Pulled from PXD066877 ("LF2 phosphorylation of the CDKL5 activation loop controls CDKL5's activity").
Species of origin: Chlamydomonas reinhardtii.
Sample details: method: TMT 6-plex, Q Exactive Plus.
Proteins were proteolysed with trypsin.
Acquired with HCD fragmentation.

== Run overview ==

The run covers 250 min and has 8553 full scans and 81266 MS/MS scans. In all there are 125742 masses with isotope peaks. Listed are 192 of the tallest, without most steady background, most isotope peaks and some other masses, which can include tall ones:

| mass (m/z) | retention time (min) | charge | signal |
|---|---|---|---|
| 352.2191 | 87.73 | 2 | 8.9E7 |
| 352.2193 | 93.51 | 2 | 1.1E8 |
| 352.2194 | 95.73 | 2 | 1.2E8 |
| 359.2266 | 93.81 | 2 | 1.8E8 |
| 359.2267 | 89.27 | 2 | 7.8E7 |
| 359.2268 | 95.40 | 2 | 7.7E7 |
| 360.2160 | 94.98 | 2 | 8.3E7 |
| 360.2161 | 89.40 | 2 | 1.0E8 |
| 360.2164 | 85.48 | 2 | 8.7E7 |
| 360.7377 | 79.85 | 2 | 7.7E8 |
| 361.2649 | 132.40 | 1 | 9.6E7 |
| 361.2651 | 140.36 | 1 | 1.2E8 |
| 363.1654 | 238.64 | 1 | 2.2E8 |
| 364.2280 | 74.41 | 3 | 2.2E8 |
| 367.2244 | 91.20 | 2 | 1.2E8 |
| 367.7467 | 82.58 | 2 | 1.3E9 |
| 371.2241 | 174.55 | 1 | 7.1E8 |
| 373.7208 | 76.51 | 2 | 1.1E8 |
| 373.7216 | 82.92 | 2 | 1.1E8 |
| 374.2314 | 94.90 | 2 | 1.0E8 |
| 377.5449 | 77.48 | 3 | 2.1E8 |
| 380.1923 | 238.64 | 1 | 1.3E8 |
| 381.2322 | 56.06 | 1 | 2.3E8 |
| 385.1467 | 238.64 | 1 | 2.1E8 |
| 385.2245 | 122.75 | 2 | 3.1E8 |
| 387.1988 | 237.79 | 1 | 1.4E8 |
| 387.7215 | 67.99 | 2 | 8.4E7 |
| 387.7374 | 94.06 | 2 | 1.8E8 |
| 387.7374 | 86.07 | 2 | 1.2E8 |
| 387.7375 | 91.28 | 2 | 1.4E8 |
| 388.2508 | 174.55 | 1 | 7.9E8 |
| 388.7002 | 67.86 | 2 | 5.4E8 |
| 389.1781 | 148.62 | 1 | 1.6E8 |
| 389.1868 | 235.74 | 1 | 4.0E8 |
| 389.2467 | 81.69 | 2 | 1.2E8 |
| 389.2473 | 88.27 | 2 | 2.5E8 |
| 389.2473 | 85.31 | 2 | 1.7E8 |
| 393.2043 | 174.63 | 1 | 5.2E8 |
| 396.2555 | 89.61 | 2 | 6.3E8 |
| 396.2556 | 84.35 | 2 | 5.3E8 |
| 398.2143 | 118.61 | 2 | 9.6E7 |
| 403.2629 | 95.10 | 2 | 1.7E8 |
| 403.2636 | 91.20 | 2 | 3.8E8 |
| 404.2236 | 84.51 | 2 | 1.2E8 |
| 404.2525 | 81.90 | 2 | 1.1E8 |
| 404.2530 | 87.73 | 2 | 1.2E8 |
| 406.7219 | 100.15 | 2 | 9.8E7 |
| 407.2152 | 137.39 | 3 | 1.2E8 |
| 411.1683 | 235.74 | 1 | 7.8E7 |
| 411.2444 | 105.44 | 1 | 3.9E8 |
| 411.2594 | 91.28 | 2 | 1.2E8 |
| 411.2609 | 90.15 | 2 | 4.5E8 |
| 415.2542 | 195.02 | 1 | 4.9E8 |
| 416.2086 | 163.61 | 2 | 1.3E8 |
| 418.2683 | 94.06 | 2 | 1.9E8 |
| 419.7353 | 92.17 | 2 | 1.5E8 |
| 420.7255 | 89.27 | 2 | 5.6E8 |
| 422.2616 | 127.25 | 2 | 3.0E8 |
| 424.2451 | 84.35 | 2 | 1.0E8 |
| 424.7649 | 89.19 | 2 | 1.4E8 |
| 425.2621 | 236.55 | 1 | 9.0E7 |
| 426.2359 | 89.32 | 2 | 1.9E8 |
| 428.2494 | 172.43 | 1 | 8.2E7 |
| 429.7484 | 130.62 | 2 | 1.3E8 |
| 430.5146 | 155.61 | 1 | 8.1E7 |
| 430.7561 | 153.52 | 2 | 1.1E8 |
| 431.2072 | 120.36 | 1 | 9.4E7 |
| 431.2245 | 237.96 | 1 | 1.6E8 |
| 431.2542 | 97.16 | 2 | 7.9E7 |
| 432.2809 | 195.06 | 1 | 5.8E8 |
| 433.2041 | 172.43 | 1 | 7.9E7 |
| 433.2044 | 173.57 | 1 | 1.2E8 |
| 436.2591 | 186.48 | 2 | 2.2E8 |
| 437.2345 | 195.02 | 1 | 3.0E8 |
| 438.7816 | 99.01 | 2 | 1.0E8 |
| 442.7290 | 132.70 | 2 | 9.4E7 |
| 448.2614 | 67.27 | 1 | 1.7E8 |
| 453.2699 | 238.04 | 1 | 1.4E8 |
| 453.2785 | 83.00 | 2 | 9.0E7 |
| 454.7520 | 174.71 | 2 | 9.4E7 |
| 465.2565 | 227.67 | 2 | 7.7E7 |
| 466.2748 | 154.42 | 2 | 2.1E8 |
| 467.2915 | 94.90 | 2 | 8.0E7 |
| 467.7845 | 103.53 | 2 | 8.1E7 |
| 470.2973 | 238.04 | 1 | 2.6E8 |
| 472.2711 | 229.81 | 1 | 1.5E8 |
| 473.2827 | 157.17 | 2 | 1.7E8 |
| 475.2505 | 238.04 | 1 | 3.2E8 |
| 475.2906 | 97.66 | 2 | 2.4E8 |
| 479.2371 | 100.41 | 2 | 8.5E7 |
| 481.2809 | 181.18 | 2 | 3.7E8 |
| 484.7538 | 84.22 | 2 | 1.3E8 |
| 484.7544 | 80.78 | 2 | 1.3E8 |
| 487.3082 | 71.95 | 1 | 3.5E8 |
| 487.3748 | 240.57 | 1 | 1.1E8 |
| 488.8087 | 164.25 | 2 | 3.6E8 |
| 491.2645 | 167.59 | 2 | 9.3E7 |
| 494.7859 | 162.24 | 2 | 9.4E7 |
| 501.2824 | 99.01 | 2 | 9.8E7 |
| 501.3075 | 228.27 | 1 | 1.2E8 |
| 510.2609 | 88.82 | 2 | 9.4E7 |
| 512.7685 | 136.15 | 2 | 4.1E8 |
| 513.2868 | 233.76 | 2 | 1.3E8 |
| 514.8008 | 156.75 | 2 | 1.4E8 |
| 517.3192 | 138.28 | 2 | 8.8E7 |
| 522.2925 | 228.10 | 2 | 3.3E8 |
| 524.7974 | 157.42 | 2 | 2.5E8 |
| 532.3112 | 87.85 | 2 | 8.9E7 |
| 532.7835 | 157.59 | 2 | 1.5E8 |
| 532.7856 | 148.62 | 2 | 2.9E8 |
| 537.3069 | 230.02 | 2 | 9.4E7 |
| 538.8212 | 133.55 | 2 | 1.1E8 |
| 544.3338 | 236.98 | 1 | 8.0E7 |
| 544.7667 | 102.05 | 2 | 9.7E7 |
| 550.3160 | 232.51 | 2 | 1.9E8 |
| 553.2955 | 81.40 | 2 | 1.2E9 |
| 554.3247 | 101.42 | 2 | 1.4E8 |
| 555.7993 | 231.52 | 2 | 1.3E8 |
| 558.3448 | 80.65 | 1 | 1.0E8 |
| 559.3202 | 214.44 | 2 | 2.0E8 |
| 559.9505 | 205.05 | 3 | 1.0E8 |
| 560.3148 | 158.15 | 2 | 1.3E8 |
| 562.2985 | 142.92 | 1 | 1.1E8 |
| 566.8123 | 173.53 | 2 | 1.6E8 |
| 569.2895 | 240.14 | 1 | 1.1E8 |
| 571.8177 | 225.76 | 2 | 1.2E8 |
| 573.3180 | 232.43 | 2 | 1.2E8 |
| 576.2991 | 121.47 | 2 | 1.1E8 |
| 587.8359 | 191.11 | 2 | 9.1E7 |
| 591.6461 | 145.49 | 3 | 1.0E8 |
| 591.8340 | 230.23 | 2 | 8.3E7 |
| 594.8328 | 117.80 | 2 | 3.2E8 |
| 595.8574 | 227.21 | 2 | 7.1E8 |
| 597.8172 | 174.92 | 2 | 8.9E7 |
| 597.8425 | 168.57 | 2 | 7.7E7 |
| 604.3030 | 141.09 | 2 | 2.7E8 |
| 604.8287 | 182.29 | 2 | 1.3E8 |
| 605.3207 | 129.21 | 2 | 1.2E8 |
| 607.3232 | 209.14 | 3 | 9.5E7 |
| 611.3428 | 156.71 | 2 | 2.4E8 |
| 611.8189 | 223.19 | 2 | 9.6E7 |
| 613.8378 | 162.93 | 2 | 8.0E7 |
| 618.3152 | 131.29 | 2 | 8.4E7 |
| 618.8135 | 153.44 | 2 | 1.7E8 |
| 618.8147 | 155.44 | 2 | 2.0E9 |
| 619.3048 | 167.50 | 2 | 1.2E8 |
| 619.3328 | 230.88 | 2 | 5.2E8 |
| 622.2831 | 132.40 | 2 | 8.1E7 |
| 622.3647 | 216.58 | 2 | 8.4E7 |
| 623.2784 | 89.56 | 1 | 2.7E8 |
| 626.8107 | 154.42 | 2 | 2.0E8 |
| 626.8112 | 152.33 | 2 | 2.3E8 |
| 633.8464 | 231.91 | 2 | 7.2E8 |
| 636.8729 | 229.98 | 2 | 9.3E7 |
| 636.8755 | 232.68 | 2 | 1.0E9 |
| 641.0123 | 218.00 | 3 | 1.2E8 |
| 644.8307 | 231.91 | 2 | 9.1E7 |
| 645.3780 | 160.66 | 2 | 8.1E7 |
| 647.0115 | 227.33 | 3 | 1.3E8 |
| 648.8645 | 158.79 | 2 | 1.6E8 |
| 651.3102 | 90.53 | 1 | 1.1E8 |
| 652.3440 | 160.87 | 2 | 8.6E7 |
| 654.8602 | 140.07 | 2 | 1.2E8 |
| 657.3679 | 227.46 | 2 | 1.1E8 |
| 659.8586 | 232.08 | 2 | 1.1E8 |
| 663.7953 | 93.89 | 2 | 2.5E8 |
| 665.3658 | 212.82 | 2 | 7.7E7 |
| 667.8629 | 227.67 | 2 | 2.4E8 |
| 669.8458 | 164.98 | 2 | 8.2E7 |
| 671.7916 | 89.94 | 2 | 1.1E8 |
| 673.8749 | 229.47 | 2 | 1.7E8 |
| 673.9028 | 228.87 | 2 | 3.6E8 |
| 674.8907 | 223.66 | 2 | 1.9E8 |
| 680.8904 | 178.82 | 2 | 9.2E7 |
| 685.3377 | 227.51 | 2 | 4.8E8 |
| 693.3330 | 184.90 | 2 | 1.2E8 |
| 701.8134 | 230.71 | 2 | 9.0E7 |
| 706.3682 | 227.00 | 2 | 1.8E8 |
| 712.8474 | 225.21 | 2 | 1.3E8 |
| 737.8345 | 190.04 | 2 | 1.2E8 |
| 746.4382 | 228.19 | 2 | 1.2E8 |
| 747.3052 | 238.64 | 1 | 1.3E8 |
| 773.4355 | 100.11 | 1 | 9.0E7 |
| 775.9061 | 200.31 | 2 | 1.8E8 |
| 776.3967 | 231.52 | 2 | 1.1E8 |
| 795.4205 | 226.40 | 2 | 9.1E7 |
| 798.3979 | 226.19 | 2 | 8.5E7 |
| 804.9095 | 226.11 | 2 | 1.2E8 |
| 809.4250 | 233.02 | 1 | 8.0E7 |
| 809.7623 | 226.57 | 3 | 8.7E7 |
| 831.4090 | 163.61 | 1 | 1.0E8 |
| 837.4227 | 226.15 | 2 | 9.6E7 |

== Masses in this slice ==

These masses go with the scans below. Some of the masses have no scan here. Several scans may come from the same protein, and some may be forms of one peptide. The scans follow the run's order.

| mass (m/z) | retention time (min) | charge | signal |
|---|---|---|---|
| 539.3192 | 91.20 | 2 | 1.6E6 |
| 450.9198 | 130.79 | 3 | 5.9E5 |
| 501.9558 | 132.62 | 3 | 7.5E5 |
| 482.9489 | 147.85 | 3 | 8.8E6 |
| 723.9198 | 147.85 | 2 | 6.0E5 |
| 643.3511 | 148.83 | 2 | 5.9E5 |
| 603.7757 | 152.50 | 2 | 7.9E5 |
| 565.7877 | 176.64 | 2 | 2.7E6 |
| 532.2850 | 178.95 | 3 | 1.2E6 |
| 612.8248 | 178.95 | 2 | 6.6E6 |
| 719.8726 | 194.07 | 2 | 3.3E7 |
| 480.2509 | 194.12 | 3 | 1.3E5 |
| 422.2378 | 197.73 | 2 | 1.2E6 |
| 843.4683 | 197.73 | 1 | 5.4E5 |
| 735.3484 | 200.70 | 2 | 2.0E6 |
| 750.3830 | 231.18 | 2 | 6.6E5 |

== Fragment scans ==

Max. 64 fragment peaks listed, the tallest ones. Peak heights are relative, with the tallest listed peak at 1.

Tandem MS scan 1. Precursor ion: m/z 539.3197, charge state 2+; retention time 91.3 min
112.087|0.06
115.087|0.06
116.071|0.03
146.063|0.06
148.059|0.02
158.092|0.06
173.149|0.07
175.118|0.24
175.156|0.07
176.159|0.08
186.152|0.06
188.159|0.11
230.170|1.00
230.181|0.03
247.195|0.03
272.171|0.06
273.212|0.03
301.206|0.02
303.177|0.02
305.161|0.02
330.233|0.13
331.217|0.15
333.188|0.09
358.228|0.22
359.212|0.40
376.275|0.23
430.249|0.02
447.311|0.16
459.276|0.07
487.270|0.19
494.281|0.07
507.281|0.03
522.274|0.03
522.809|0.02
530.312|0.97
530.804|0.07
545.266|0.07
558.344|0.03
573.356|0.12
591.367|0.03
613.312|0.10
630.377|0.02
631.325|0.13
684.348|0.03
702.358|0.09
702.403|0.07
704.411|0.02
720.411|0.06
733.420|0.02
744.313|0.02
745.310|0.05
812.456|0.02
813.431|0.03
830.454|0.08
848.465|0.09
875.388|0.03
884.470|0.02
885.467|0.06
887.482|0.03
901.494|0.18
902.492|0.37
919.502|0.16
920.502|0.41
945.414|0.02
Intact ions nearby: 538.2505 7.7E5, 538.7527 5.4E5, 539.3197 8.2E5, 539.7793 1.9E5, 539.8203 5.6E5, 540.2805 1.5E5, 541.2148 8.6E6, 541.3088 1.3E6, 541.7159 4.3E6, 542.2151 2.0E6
Putative peptide: [TMT6plex]-GAEGSAK[TMT6plex] 0.35
Protein: Iar1 InvA related Kinesin (iar1, Q7X931), if the peptide is right
Matched peaks:
230.170,cleaved tag
330.233,a2
358.228,b2
376.275,y1
447.311,y2
459.276,a3
487.270,b3
530.312,parent-H2O++
530.804,parent-NH3++
573.356,y4-H2O
591.367,y4
613.312,b5-H2O
631.325,b5
684.348,b6-H2O
702.358,b6
702.403,y5-H2O
720.411,y5

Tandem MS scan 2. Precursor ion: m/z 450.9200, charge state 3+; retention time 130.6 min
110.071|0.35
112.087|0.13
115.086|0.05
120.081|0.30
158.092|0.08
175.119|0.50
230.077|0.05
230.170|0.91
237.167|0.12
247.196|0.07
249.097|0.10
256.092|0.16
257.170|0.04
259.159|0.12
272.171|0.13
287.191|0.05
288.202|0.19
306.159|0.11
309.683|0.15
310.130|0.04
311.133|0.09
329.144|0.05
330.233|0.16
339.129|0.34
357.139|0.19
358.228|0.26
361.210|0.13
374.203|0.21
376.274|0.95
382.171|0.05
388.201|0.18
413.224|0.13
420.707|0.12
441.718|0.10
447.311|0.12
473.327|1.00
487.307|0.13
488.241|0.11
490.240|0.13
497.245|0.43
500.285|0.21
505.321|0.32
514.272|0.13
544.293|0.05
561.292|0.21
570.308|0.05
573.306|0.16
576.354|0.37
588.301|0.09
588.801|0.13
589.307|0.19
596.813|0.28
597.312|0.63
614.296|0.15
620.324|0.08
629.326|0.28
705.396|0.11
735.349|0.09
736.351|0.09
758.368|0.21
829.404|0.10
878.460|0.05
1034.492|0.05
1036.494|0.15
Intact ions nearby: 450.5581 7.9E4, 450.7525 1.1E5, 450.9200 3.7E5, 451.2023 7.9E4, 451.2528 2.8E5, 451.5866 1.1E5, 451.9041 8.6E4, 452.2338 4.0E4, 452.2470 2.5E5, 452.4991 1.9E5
Putative peptide: [TMT6plex]-MREEAEK[TMT6plex] 0.99
Protein: EF-hand domain-containing protein (CHLRE_12g509350v5, A0A2K3D2Q7)
Matched peaks:
112.087,immonium R-NH3
230.170,cleaved tag
259.159,b2++
361.210,b1
376.274,y1
388.201,b4++
487.307,y2-H2O
488.241,b6++
500.285,b2-NH3
505.321,y2
576.354,y3
629.326,b3-NH3
705.396,y4
758.368,b4-NH3
829.404,b5-NH3
Looks chimeric with: [TMT6plex]-GAFDDTTTHR (3+), giving y1 175.119, b2 358.228, y3 413.224, y4 514.272, b4 620.324, b5 735.349

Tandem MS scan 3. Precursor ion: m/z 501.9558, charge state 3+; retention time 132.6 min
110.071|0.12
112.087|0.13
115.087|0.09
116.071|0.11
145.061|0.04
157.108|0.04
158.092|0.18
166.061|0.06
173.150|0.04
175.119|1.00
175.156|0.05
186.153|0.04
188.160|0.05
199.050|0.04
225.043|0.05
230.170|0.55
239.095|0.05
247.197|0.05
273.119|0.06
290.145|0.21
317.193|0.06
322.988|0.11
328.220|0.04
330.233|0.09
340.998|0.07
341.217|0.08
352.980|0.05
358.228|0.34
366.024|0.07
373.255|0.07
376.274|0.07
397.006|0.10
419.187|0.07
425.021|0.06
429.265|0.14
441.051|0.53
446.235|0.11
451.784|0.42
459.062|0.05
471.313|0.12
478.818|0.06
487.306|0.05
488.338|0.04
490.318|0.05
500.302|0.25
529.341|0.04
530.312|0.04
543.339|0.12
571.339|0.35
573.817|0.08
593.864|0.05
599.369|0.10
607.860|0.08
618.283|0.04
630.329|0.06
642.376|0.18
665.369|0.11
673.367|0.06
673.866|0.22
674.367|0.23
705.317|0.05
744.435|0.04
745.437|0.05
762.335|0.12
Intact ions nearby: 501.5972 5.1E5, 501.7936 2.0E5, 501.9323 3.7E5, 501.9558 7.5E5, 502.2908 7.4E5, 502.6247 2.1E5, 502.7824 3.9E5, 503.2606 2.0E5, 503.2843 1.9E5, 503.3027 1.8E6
Putative peptide: [TMT6plex]-QLQK[TMT6plex]EEDR 0.99
Protein: EF-hand domain-containing protein (CHLRE_12g509350v5, A0A2K3D2Q7)
Matched peaks:
112.087,immonium R-NH3
157.108,y1-H2O
158.092,y1-NH3
175.119,y1
230.170,cleaved tag
273.119,y2-NH3
290.145,y2
330.233,a1
358.228,b1
419.187,y3
471.313,b2
478.818,b4++
543.339,b5++
573.817,y7++
599.369,b3
607.860,b6++
665.369,b7++
Looks chimeric with: [TMT6plex]-QAAAAVGSGDEAAR (3+), giving y3 317.193, b2 429.265, y4 446.235, b3 500.302, b4 571.339, y6 618.283, b5 642.376, y7 705.317, y8 762.335

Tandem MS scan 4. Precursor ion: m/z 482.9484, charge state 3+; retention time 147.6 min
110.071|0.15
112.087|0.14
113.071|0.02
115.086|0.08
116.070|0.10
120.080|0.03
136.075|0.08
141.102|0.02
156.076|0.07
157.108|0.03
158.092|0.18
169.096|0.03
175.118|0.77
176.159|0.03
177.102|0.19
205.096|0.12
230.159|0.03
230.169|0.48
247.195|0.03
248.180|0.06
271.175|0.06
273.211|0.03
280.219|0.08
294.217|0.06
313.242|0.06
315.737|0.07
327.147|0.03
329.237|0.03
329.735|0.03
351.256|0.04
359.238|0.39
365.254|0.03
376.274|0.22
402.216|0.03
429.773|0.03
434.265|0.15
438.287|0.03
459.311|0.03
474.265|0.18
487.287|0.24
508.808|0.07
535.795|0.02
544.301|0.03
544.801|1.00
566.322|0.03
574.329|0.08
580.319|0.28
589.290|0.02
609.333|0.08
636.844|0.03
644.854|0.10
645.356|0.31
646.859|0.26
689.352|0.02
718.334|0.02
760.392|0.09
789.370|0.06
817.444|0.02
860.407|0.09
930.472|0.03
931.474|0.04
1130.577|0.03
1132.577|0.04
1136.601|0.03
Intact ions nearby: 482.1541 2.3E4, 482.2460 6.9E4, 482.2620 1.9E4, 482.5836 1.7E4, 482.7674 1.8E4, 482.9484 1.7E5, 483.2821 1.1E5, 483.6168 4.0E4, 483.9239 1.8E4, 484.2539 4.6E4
Putative peptide: [TMT6plex]-K[TMT6plex]AAEDDALR 0.99
Protein: EF-hand domain-containing protein (CHLRE_12g509350v5, A0A2K3D2Q7)
Matched peaks:
112.087,immonium R-NH3
157.108,y1-H2O
158.092,y1-NH3
175.118,y1
230.169,cleaved tag
271.175,y2-NH3
294.217,b1++
329.735,b2++
359.238,y3
365.254,b3++
429.773,b4++
474.265,y4
487.287,b5++
535.795,b6-H2O++
544.801,b6++
580.319,b7++
589.290,y5
718.334,y6
789.370,y7
860.407,y8

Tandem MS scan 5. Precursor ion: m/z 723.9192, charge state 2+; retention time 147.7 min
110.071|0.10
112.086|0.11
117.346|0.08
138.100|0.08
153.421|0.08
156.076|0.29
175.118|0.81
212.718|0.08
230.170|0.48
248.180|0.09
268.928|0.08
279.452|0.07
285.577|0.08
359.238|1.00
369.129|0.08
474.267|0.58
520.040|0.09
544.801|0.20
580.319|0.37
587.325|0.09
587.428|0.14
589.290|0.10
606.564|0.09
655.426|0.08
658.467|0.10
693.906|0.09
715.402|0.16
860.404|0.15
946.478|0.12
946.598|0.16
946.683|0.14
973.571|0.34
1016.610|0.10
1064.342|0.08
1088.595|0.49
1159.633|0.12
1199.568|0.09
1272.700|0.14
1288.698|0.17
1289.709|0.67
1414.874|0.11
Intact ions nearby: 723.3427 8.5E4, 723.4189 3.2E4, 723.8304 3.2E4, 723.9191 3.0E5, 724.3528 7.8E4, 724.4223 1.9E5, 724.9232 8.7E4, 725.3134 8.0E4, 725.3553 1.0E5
The same neutral mass as scan 4, at another charge and at about the same time. Recurring here: that scan's b6++, b7++, y1, y3, y4, y5 and y8.
Putative peptide: [TMT6plex]-K[TMT6plex]AAEDDALR 0.99
Protein: EF-hand domain-containing protein (CHLRE_12g509350v5, A0A2K3D2Q7)
Matched peaks:
112.086,immonium R-NH3
175.118,y1
230.170,cleaved tag
359.238,y3
474.267,y4
544.801,b6++
580.319,b7++
587.428,b1
589.290,y5
658.467,b2
715.402,parent-NH3++
860.404,y8
973.571,b5
1088.595,b6
1159.633,b7
1272.700,b8

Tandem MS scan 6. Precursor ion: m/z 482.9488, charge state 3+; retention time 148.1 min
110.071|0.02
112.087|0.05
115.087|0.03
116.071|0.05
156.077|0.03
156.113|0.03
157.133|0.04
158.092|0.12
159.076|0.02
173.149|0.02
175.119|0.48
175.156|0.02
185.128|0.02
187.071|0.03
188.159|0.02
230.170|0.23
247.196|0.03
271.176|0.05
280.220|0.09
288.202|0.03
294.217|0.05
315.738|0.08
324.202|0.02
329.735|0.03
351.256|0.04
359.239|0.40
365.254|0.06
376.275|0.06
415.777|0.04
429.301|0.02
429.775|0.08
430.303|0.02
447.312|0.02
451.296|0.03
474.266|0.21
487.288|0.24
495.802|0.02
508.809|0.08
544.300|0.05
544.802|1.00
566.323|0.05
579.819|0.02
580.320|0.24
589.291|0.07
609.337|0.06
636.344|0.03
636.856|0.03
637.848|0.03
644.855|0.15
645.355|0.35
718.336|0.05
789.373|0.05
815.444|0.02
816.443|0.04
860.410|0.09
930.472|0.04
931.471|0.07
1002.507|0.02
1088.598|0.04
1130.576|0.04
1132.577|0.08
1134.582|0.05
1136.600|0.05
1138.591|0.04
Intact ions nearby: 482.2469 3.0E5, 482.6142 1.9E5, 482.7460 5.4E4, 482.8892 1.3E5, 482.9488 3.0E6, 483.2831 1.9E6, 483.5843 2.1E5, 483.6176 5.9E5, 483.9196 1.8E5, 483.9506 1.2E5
The same neutral mass as scan 5, in a different charge state and at about the same time. Shared peaks include that scan's b6, b6++, b7++, y1, y3, y4, y5 and y8.
Putative peptide: [TMT6plex]-K[TMT6plex]AAEDDALR 0.99
Protein: EF-hand domain-containing protein (CHLRE_12g509350v5, A0A2K3D2Q7)
Matched peaks:
112.087,immonium R-NH3
157.133,internal AL-CO
158.092,y1-NH3
159.076,internal DA-CO
175.119,y1
185.128,internal AL
187.071,internal DA
230.170,cleaved tag
271.176,y2-NH3
288.202,y2
294.217,b1++
329.735,b2++
359.239,y3
365.254,b3++
429.775,b4++
474.266,y4
487.288,b5++
544.802,b6++
580.320,b7++
589.291,y5
636.856,b8++
718.336,y6
789.373,y7
860.410,y8
1088.598,b6

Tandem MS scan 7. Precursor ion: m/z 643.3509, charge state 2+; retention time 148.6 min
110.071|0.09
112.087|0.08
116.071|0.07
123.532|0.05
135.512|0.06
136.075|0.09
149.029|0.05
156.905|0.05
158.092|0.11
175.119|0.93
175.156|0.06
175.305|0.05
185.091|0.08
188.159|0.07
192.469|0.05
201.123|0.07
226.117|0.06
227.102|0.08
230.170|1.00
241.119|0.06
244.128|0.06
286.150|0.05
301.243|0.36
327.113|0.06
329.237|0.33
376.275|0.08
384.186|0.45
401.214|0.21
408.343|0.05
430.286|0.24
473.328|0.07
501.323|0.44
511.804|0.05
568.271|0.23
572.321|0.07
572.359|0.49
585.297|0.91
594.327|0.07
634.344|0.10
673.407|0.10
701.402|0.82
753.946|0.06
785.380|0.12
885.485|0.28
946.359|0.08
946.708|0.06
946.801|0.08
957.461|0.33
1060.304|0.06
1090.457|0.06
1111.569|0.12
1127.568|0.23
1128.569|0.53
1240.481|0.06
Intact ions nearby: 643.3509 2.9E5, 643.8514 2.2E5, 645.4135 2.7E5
Putative peptide: [TMT6plex]-VTAAQ[Deamidated]PSPER 0.99
Protein: EF-hand domain-containing protein (CHLRE_12g509350v5, A0A2K3D2Q7)
Matched peaks:
112.087,immonium R-NH3
158.092,y1-NH3
175.119,y1
185.091,internal PS
226.117,internal TAA-H2O
227.102,internal Q[Deamidated]P
230.170,cleaved tag
244.128,internal TAA
286.150,y2-H2O
301.243,a1
329.237,b1
384.186,y3-NH3
401.214,y3
430.286,b2
473.328,a3
501.323,b3
568.271,y5-NH3
572.359,b4
585.297,y5
634.344,parent-H2O++
673.407,a5
701.402,b5
785.380,y7
885.485,b7
957.461,y9

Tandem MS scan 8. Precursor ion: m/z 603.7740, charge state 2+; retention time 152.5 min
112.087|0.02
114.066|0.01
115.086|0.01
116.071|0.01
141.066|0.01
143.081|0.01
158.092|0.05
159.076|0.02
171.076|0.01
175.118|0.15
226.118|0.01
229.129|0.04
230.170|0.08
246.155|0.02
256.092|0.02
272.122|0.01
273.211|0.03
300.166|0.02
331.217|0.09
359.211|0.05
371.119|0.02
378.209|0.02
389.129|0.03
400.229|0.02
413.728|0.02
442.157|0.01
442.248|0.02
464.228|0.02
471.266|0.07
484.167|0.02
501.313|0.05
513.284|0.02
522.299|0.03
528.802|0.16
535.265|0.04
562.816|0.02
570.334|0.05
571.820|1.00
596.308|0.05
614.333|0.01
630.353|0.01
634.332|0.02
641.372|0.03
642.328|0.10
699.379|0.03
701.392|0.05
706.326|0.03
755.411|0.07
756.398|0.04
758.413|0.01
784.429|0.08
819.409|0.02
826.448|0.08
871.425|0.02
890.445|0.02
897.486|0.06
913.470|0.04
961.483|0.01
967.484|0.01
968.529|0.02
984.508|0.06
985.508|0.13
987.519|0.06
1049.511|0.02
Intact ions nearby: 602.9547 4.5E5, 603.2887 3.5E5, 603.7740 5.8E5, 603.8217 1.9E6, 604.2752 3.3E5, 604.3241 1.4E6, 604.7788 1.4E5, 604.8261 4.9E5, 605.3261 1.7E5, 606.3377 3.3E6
Putative peptide: [Acetyl]-AGTDDAVAAM[Oxidation]AR 0.90
Protein: EF-hand domain-containing protein (CHLRE_12g509350v5, A0A2K3D2Q7)
Matched peaks:
112.087,immonium R-NH3
143.081,a2
158.092,y1-NH3
171.076,b2
175.118,y1
229.129,y2-NH3
246.155,y2
272.122,b3
400.229,y4-CH4SO
464.228,y4
471.266,y5-CH4SO
484.167,b5-H2O
535.265,y5
570.334,y6-CH4SO
634.332,y6
641.372,y7-CH4SO
756.398,y8-CH4SO
871.425,y9-CH4SO
Looks chimeric with: [TMT6plex]-EM[Oxidation]AELAAAR (2+), giving y5 501.313, y6 630.353, y7 701.392, b4 706.326, b5 819.409, b6 890.445, b7 961.483

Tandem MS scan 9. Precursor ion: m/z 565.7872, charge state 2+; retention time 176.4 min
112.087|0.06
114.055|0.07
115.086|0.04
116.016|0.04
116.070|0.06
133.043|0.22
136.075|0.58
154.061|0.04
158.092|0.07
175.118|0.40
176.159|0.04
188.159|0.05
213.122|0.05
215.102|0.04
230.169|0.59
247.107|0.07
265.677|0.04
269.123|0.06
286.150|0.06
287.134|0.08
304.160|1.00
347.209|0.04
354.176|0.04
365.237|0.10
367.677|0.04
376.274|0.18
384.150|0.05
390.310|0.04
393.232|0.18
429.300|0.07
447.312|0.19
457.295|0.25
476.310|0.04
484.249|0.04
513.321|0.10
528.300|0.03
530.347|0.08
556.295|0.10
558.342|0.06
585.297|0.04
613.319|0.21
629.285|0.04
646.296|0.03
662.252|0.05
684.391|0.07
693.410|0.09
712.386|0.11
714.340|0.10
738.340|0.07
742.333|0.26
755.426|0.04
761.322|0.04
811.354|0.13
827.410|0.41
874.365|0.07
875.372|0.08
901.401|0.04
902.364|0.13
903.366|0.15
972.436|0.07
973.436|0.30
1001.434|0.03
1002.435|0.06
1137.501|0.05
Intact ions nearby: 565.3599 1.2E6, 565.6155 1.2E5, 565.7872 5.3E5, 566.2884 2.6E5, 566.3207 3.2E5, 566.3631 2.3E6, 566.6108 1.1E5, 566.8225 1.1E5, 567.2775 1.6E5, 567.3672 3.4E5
Putative peptide: [TMT6plex]-YYGVDER 0.99
Protein: Iar1 InvA related Kinesin (iar1, Q7X931)
Matched peaks:
112.087,immonium R-NH3
136.075,immonium Y
158.092,y1-NH3
175.118,y1
215.102,internal VD
230.169,cleaved tag
286.150,y2-H2O
287.134,y2-NH3
304.160,y2
365.237,a1
393.232,b1
528.300,a2
556.295,b2
613.319,b3
684.391,a4
712.386,b4
738.340,y6
827.410,b5

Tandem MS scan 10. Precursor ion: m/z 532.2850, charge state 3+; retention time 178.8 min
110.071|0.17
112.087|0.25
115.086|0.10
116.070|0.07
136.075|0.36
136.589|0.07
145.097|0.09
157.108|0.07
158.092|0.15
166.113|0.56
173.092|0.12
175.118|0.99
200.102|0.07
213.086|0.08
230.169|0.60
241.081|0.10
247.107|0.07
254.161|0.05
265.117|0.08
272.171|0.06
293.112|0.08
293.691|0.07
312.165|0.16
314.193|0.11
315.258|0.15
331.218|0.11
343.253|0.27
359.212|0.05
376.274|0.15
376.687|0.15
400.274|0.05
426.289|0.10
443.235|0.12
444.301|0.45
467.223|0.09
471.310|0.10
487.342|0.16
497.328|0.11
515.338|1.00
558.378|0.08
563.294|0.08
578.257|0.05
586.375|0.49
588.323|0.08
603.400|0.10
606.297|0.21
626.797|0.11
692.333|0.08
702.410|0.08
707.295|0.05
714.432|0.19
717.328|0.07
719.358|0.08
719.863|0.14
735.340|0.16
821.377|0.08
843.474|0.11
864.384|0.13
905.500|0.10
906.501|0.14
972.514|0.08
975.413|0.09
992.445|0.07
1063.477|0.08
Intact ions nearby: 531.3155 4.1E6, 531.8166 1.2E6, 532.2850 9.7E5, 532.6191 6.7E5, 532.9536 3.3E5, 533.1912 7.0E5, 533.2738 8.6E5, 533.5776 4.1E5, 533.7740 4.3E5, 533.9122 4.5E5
Putative peptide: [TMT6plex]-LTAAQEEYERR 0.99
Protein: EF-hand domain-containing protein (CHLRE_12g509350v5, A0A2K3D2Q7)
Matched peaks:
112.087,immonium R-NH3
136.075,immonium Y
145.097,internal TA-CO
157.108,y1-H2O
158.092,y1-NH3
166.113,y2++
173.092,internal TA
175.118,y1
200.102,internal AQ
230.169,cleaved tag
265.117,internal EY-CO
293.112,internal EY
312.165,y4++
314.193,y2-NH3
315.258,a1
331.218,y2
343.253,b1
376.687,y5++
426.289,b2-H2O
443.235,y3-NH3
444.301,b2
487.342,a3
497.328,b3-H2O
515.338,b3
558.378,a4
578.257,internal EYER
586.375,b4
606.297,y4-NH3
626.797,y10++
714.432,b5
735.340,y5-NH3
843.474,b6
864.384,y6-NH3
972.514,b7
992.445,y7-NH3
1063.477,y8-NH3

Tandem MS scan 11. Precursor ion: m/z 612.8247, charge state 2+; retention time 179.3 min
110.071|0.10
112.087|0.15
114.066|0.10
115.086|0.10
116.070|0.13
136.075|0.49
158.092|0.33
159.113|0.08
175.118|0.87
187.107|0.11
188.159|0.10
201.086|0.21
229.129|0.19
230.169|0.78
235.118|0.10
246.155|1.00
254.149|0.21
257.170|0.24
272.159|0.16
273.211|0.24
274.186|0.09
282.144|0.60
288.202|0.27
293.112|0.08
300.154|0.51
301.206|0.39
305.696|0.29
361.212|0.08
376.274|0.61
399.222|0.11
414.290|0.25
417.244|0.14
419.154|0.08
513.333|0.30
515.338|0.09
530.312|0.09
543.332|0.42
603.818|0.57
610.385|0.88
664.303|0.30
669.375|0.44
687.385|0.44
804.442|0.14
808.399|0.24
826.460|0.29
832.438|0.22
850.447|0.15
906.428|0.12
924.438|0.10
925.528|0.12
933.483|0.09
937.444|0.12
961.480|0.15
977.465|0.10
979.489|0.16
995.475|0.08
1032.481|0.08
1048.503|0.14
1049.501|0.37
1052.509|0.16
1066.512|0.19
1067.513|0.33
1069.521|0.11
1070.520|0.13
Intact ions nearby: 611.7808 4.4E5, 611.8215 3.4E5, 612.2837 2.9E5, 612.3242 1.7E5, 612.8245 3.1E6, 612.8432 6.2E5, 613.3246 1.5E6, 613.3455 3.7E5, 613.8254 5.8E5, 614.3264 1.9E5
Putative peptide: [TMT6plex]-ATQYDELR 0.60
Protein: Iar1 InvA related Kinesin (iar1, Q7X931), if the peptide is right
Matched peaks:
112.087,immonium R-NH3
136.075,immonium Y
158.092,y1-NH3
175.118,y1
230.169,cleaved tag
273.211,a1
288.202,y2
301.206,b1
417.244,y3
530.312,b3
603.818,parent-H2O++
808.399,b5
906.428,y7-H2O
924.438,y7
937.444,b6

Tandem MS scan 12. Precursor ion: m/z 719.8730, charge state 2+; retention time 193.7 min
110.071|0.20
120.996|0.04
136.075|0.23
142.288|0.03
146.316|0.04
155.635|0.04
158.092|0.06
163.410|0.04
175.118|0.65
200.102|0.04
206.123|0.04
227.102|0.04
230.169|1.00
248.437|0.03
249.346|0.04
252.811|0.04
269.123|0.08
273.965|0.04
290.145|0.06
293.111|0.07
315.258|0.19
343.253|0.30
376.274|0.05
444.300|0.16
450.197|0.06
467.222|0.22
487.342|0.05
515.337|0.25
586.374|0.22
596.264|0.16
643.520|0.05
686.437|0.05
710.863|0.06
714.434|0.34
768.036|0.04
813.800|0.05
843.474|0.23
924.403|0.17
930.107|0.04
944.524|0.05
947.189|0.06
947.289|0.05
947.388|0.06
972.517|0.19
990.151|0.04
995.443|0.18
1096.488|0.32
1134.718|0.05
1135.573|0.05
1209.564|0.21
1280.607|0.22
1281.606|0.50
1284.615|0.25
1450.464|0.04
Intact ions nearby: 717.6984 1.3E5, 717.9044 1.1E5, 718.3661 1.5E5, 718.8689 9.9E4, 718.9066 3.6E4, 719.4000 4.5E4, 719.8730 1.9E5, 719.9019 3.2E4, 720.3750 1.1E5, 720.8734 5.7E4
Against scan 10, this peptide measures about 156.10 Da lighter. The peaks in common include that scan's b1, b2, b3, b4, b5, b6, b7 and y1.
Putative peptide: [TMT6plex]-LTAAQEEYER 0.99
Protein: EF-hand domain-containing protein (CHLRE_12g509350v5, A0A2K3D2Q7)
Matched peaks:
136.075,immonium Y
158.092,y1-NH3
175.118,y1
200.102,internal AQ
230.169,cleaved tag
293.111,internal EY
315.258,a1
343.253,b1
444.300,b2
450.197,y3-NH3
467.222,y3
487.342,a3
515.337,b3
586.374,b4
596.264,y4
686.437,a5
710.863,parent-H2O++
714.434,b5
843.474,b6
924.403,y7
944.524,a7
972.517,b7
995.443,y8
1096.488,y9
1135.573,b8

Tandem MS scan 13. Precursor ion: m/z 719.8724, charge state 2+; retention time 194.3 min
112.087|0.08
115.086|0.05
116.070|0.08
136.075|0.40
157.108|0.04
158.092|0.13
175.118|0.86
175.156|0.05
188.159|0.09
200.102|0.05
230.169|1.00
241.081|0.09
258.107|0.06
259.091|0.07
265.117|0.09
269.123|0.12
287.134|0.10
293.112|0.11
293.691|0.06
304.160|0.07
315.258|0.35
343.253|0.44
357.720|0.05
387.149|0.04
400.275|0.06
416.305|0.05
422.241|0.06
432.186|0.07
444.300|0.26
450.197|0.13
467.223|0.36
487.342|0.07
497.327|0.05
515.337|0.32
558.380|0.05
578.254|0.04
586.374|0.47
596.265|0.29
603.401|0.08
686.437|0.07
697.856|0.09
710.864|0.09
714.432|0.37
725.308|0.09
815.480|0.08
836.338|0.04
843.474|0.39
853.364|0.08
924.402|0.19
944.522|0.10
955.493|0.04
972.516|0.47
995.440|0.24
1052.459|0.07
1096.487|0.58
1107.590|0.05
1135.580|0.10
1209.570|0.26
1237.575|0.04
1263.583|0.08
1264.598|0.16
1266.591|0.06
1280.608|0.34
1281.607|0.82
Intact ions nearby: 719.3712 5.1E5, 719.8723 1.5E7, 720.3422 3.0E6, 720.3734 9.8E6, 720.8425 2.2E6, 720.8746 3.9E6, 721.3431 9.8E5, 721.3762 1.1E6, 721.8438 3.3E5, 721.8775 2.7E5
Same precursor as scan 12. Recurring here: scan 12's b7, b8, y1, y3, y4, y7, y8 and y9.
Putative peptide: [TMT6plex]-LTAAQEEYER 0.99
Protein: EF-hand domain-containing protein (CHLRE_12g509350v5, A0A2K3D2Q7)
Matched peaks:
112.087,immonium R-NH3
136.075,immonium Y
157.108,y1-H2O
158.092,y1-NH3
175.118,y1
200.102,internal AQ
230.169,cleaved tag
241.081,internal EE-H2O
258.107,internal QE
259.091,internal EE
265.117,internal EY-CO
287.134,y2-NH3
293.112,internal EY
304.160,y2
315.258,a1
343.253,b1
387.149,internal QEE
416.305,a2
444.300,b2
450.197,y3-NH3
467.223,y3
487.342,a3
497.327,b3-H2O
515.337,b3
558.380,a4
578.254,y4-H2O
586.374,b4
596.265,y4
686.437,a5
710.864,parent-H2O++
714.432,b5
725.308,y5
815.480,a6
836.338,y6-NH3
843.474,b6
853.364,y6
924.402,y7
944.522,a7
955.493,b7-NH3
972.516,b7
995.440,y8
1096.487,y9
1107.590,a8
1135.580,b8

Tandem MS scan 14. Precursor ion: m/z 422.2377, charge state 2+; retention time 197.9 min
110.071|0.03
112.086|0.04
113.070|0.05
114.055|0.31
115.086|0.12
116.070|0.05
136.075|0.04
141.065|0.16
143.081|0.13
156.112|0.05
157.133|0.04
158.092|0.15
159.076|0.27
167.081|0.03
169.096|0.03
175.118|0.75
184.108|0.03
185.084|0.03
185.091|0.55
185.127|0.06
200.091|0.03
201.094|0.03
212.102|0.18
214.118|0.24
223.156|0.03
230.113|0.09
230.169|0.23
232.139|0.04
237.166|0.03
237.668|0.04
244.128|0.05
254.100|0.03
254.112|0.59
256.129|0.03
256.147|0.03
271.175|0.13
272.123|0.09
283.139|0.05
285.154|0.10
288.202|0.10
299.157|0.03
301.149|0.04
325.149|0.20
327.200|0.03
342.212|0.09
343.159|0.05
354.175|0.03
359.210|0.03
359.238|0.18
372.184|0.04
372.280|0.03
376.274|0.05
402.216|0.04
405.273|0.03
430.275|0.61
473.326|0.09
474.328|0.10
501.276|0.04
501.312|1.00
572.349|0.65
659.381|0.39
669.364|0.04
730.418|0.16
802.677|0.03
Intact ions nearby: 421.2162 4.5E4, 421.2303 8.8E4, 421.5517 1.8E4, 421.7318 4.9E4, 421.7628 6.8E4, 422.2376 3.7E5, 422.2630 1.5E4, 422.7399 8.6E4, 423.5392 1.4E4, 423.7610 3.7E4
Putative peptide: [Acetyl]-AASAAAALR 0.99
Protein: MSP domain-containing protein (CHLRE_16g676981v5, A0A2K3CVW0)
Matched peaks:
112.086,immonium R-NH3
114.055,b1
115.086,internal AA-CO
141.065,internal AS-H2O
143.081,internal AA
157.133,internal AL-CO
158.092,y1-NH3
159.076,internal AS
167.081,b2-H2O
175.118,y1
185.091,b2
185.127,internal AL
212.102,internal ASA-H2O
214.118,internal AAA
230.113,internal ASA
244.128,a3
254.112,b3-H2O
271.175,y2-NH3
272.123,b3
285.154,internal AAAA
288.202,y2
301.149,internal ASAA
325.149,b4-H2O
327.200,internal AAAL
342.212,y3-NH3
343.159,b4
359.238,y3
430.275,y4
501.312,y5
572.349,y6
659.381,y7
730.418,y8

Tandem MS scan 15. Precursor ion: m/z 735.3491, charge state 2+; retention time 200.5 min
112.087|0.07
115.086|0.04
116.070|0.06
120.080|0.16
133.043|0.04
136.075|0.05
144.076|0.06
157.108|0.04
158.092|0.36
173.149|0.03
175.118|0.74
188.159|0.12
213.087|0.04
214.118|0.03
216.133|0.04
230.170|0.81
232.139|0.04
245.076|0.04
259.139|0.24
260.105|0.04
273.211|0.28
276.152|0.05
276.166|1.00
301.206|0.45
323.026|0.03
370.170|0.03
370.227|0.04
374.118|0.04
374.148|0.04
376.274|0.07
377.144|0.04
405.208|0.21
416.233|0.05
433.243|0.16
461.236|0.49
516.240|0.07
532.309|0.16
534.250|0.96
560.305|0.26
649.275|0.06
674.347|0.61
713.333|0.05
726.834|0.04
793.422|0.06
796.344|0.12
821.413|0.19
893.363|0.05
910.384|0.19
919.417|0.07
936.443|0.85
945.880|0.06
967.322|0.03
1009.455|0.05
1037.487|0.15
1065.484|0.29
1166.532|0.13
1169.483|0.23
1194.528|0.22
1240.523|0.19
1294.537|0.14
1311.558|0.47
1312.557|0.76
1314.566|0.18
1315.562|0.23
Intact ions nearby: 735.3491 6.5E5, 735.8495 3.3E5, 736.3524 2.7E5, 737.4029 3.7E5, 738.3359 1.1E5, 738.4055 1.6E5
Putative peptide: [TMT6plex]-AC[Carbamidomethyl]VNFDEETR 0.99
Protein: Iar1 InvA related Kinesin (iar1, Q7X931)
Matched peaks:
112.087,immonium R-NH3
120.080,immonium F
133.043,immonium C(cam)
157.108,y1-H2O
158.092,y1-NH3
175.118,y1
214.118,internal VN
230.170,cleaved tag
245.076,internal DE
259.139,y2-NH3
260.105,internal C[Carbamidomethyl]V
273.211,a1
276.166,y2
301.206,b1
374.118,internal DEE
374.148,internal C[Carbamidomethyl]VN
377.144,internal NFD
405.208,y3
433.243,a2
461.236,b2
516.240,y4-H2O
532.309,a3
534.250,y4
560.305,b3
649.275,y5
674.347,b4
726.834,parent-NH3++
793.422,a5
796.344,y6
821.413,b5
893.363,y7-NH3
910.384,y7
919.417,b6-NH3
936.443,b6
1009.455,y8
1037.487,a7
1065.484,b7
1166.532,a8
1169.483,y9
1194.528,b8

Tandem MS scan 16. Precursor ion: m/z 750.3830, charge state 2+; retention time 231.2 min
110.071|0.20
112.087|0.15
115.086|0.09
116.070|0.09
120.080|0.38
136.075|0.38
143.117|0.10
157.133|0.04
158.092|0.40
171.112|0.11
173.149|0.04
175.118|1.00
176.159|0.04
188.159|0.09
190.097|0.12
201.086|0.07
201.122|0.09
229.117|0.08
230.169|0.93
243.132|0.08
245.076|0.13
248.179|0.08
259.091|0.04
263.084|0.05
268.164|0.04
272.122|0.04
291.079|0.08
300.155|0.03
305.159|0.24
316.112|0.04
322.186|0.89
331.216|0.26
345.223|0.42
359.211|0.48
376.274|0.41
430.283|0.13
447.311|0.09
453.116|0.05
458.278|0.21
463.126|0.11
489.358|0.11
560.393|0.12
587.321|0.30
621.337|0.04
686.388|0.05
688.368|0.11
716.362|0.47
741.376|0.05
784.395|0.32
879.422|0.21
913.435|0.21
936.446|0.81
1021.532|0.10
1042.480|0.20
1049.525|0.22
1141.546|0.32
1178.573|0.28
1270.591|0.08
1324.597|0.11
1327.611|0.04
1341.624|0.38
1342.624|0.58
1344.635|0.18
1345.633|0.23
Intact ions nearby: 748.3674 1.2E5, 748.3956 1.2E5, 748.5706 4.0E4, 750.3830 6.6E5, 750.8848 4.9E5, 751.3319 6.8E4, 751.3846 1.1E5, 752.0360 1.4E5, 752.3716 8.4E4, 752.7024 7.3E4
Putative peptide: [TMT6plex]-EVEEYGLEFR 0.99
Protein: Uncharacterized protein (CHLRE_05g239151v5, A0A2K3DT21)
Matched peaks:
112.087,immonium R-NH3
120.080,immonium F
136.075,immonium Y
143.117,internal GL-CO
158.092,y1-NH3
171.112,internal GL
175.118,y1
201.122,internal VE-CO
229.117,internal VE
230.169,cleaved tag
243.132,internal LE
259.091,internal EE
300.155,internal GLE
305.159,y2-NH3
322.186,y2
331.216,a1
359.211,b1
430.283,a2
458.278,b2
587.321,b3
621.337,y5
688.368,a4
716.362,b4
741.376,parent-H2O++
784.395,y6
879.422,b5
913.435,y7
936.446,b6
1021.532,a7
1042.480,y8
1049.525,b7
1141.546,y9
1178.573,b8

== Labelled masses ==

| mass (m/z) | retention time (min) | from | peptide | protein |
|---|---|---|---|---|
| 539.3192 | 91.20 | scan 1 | [TMT6plex]-GAEGSAK[TMT6plex] (only a guess) | iar1, if the peptide is right |
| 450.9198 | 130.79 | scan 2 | [TMT6plex]-MREEAEK[TMT6plex] | EF-hand domain-containing protein (A0A2K3D2Q7) |
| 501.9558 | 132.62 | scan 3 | [TMT6plex]-QLQK[TMT6plex]EEDR | EF-hand domain-containing protein (A0A2K3D2Q7) |
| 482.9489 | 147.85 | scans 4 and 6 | [TMT6plex]-K[TMT6plex]AAEDDALR | EF-hand domain-containing protein (A0A2K3D2Q7) |
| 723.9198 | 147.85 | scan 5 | [TMT6plex]-K[TMT6plex]AAEDDALR | EF-hand domain-containing protein (A0A2K3D2Q7) |
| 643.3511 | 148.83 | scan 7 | [TMT6plex]-VTAAQ[Deamidated]PSPER | EF-hand domain-containing protein (A0A2K3D2Q7) |
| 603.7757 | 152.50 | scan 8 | [Acetyl]-AGTDDAVAAM[Oxidation]AR | EF-hand domain-containing protein (A0A2K3D2Q7) |
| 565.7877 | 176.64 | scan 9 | [TMT6plex]-YYGVDER | iar1 |
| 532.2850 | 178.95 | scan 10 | [TMT6plex]-LTAAQEEYERR | EF-hand domain-containing protein (A0A2K3D2Q7) |
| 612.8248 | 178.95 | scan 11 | [TMT6plex]-ATQYDELR (uncertain) | iar1, if the peptide is right |
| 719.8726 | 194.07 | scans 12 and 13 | [TMT6plex]-LTAAQEEYER | EF-hand domain-containing protein (A0A2K3D2Q7) |
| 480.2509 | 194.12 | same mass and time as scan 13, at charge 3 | [TMT6plex]-LTAAQEEYER | EF-hand domain-containing protein (A0A2K3D2Q7) |
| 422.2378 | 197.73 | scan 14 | [Acetyl]-AASAAAALR | MSP domain-containing protein (A0A2K3CVW0) |
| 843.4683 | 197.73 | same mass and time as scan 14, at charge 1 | [Acetyl]-AASAAAALR | MSP domain-containing protein (A0A2K3CVW0) |
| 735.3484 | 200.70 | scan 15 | [TMT6plex]-AC[Carbamidomethyl]VNFDEETR | iar1 |
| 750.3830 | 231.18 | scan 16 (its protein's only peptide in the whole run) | [TMT6plex]-EVEEYGLEFR | Uncharacterized protein (A0A2K3DT21) (rests on one peptide) |

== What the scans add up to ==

- Scans 2, 3, 4, 5, 6, 7, 8, 10, 12 and 13: 7 peptides of EF-hand domain-containing protein (CHLRE_12g509350v5, A0A2K3D2Q7). These scans cover residues 2-13, 23-31, 38-45, 78-84, 169-179 and 248-257 of its 366 residues.
- Scans 9 and 15: 2 peptides of Iar1 InvA related Kinesin (iar1, Q7X931). These scans cover residues 36-45 and 869-875 of its 1009 residues. Scans 1 and 11 may belong here too.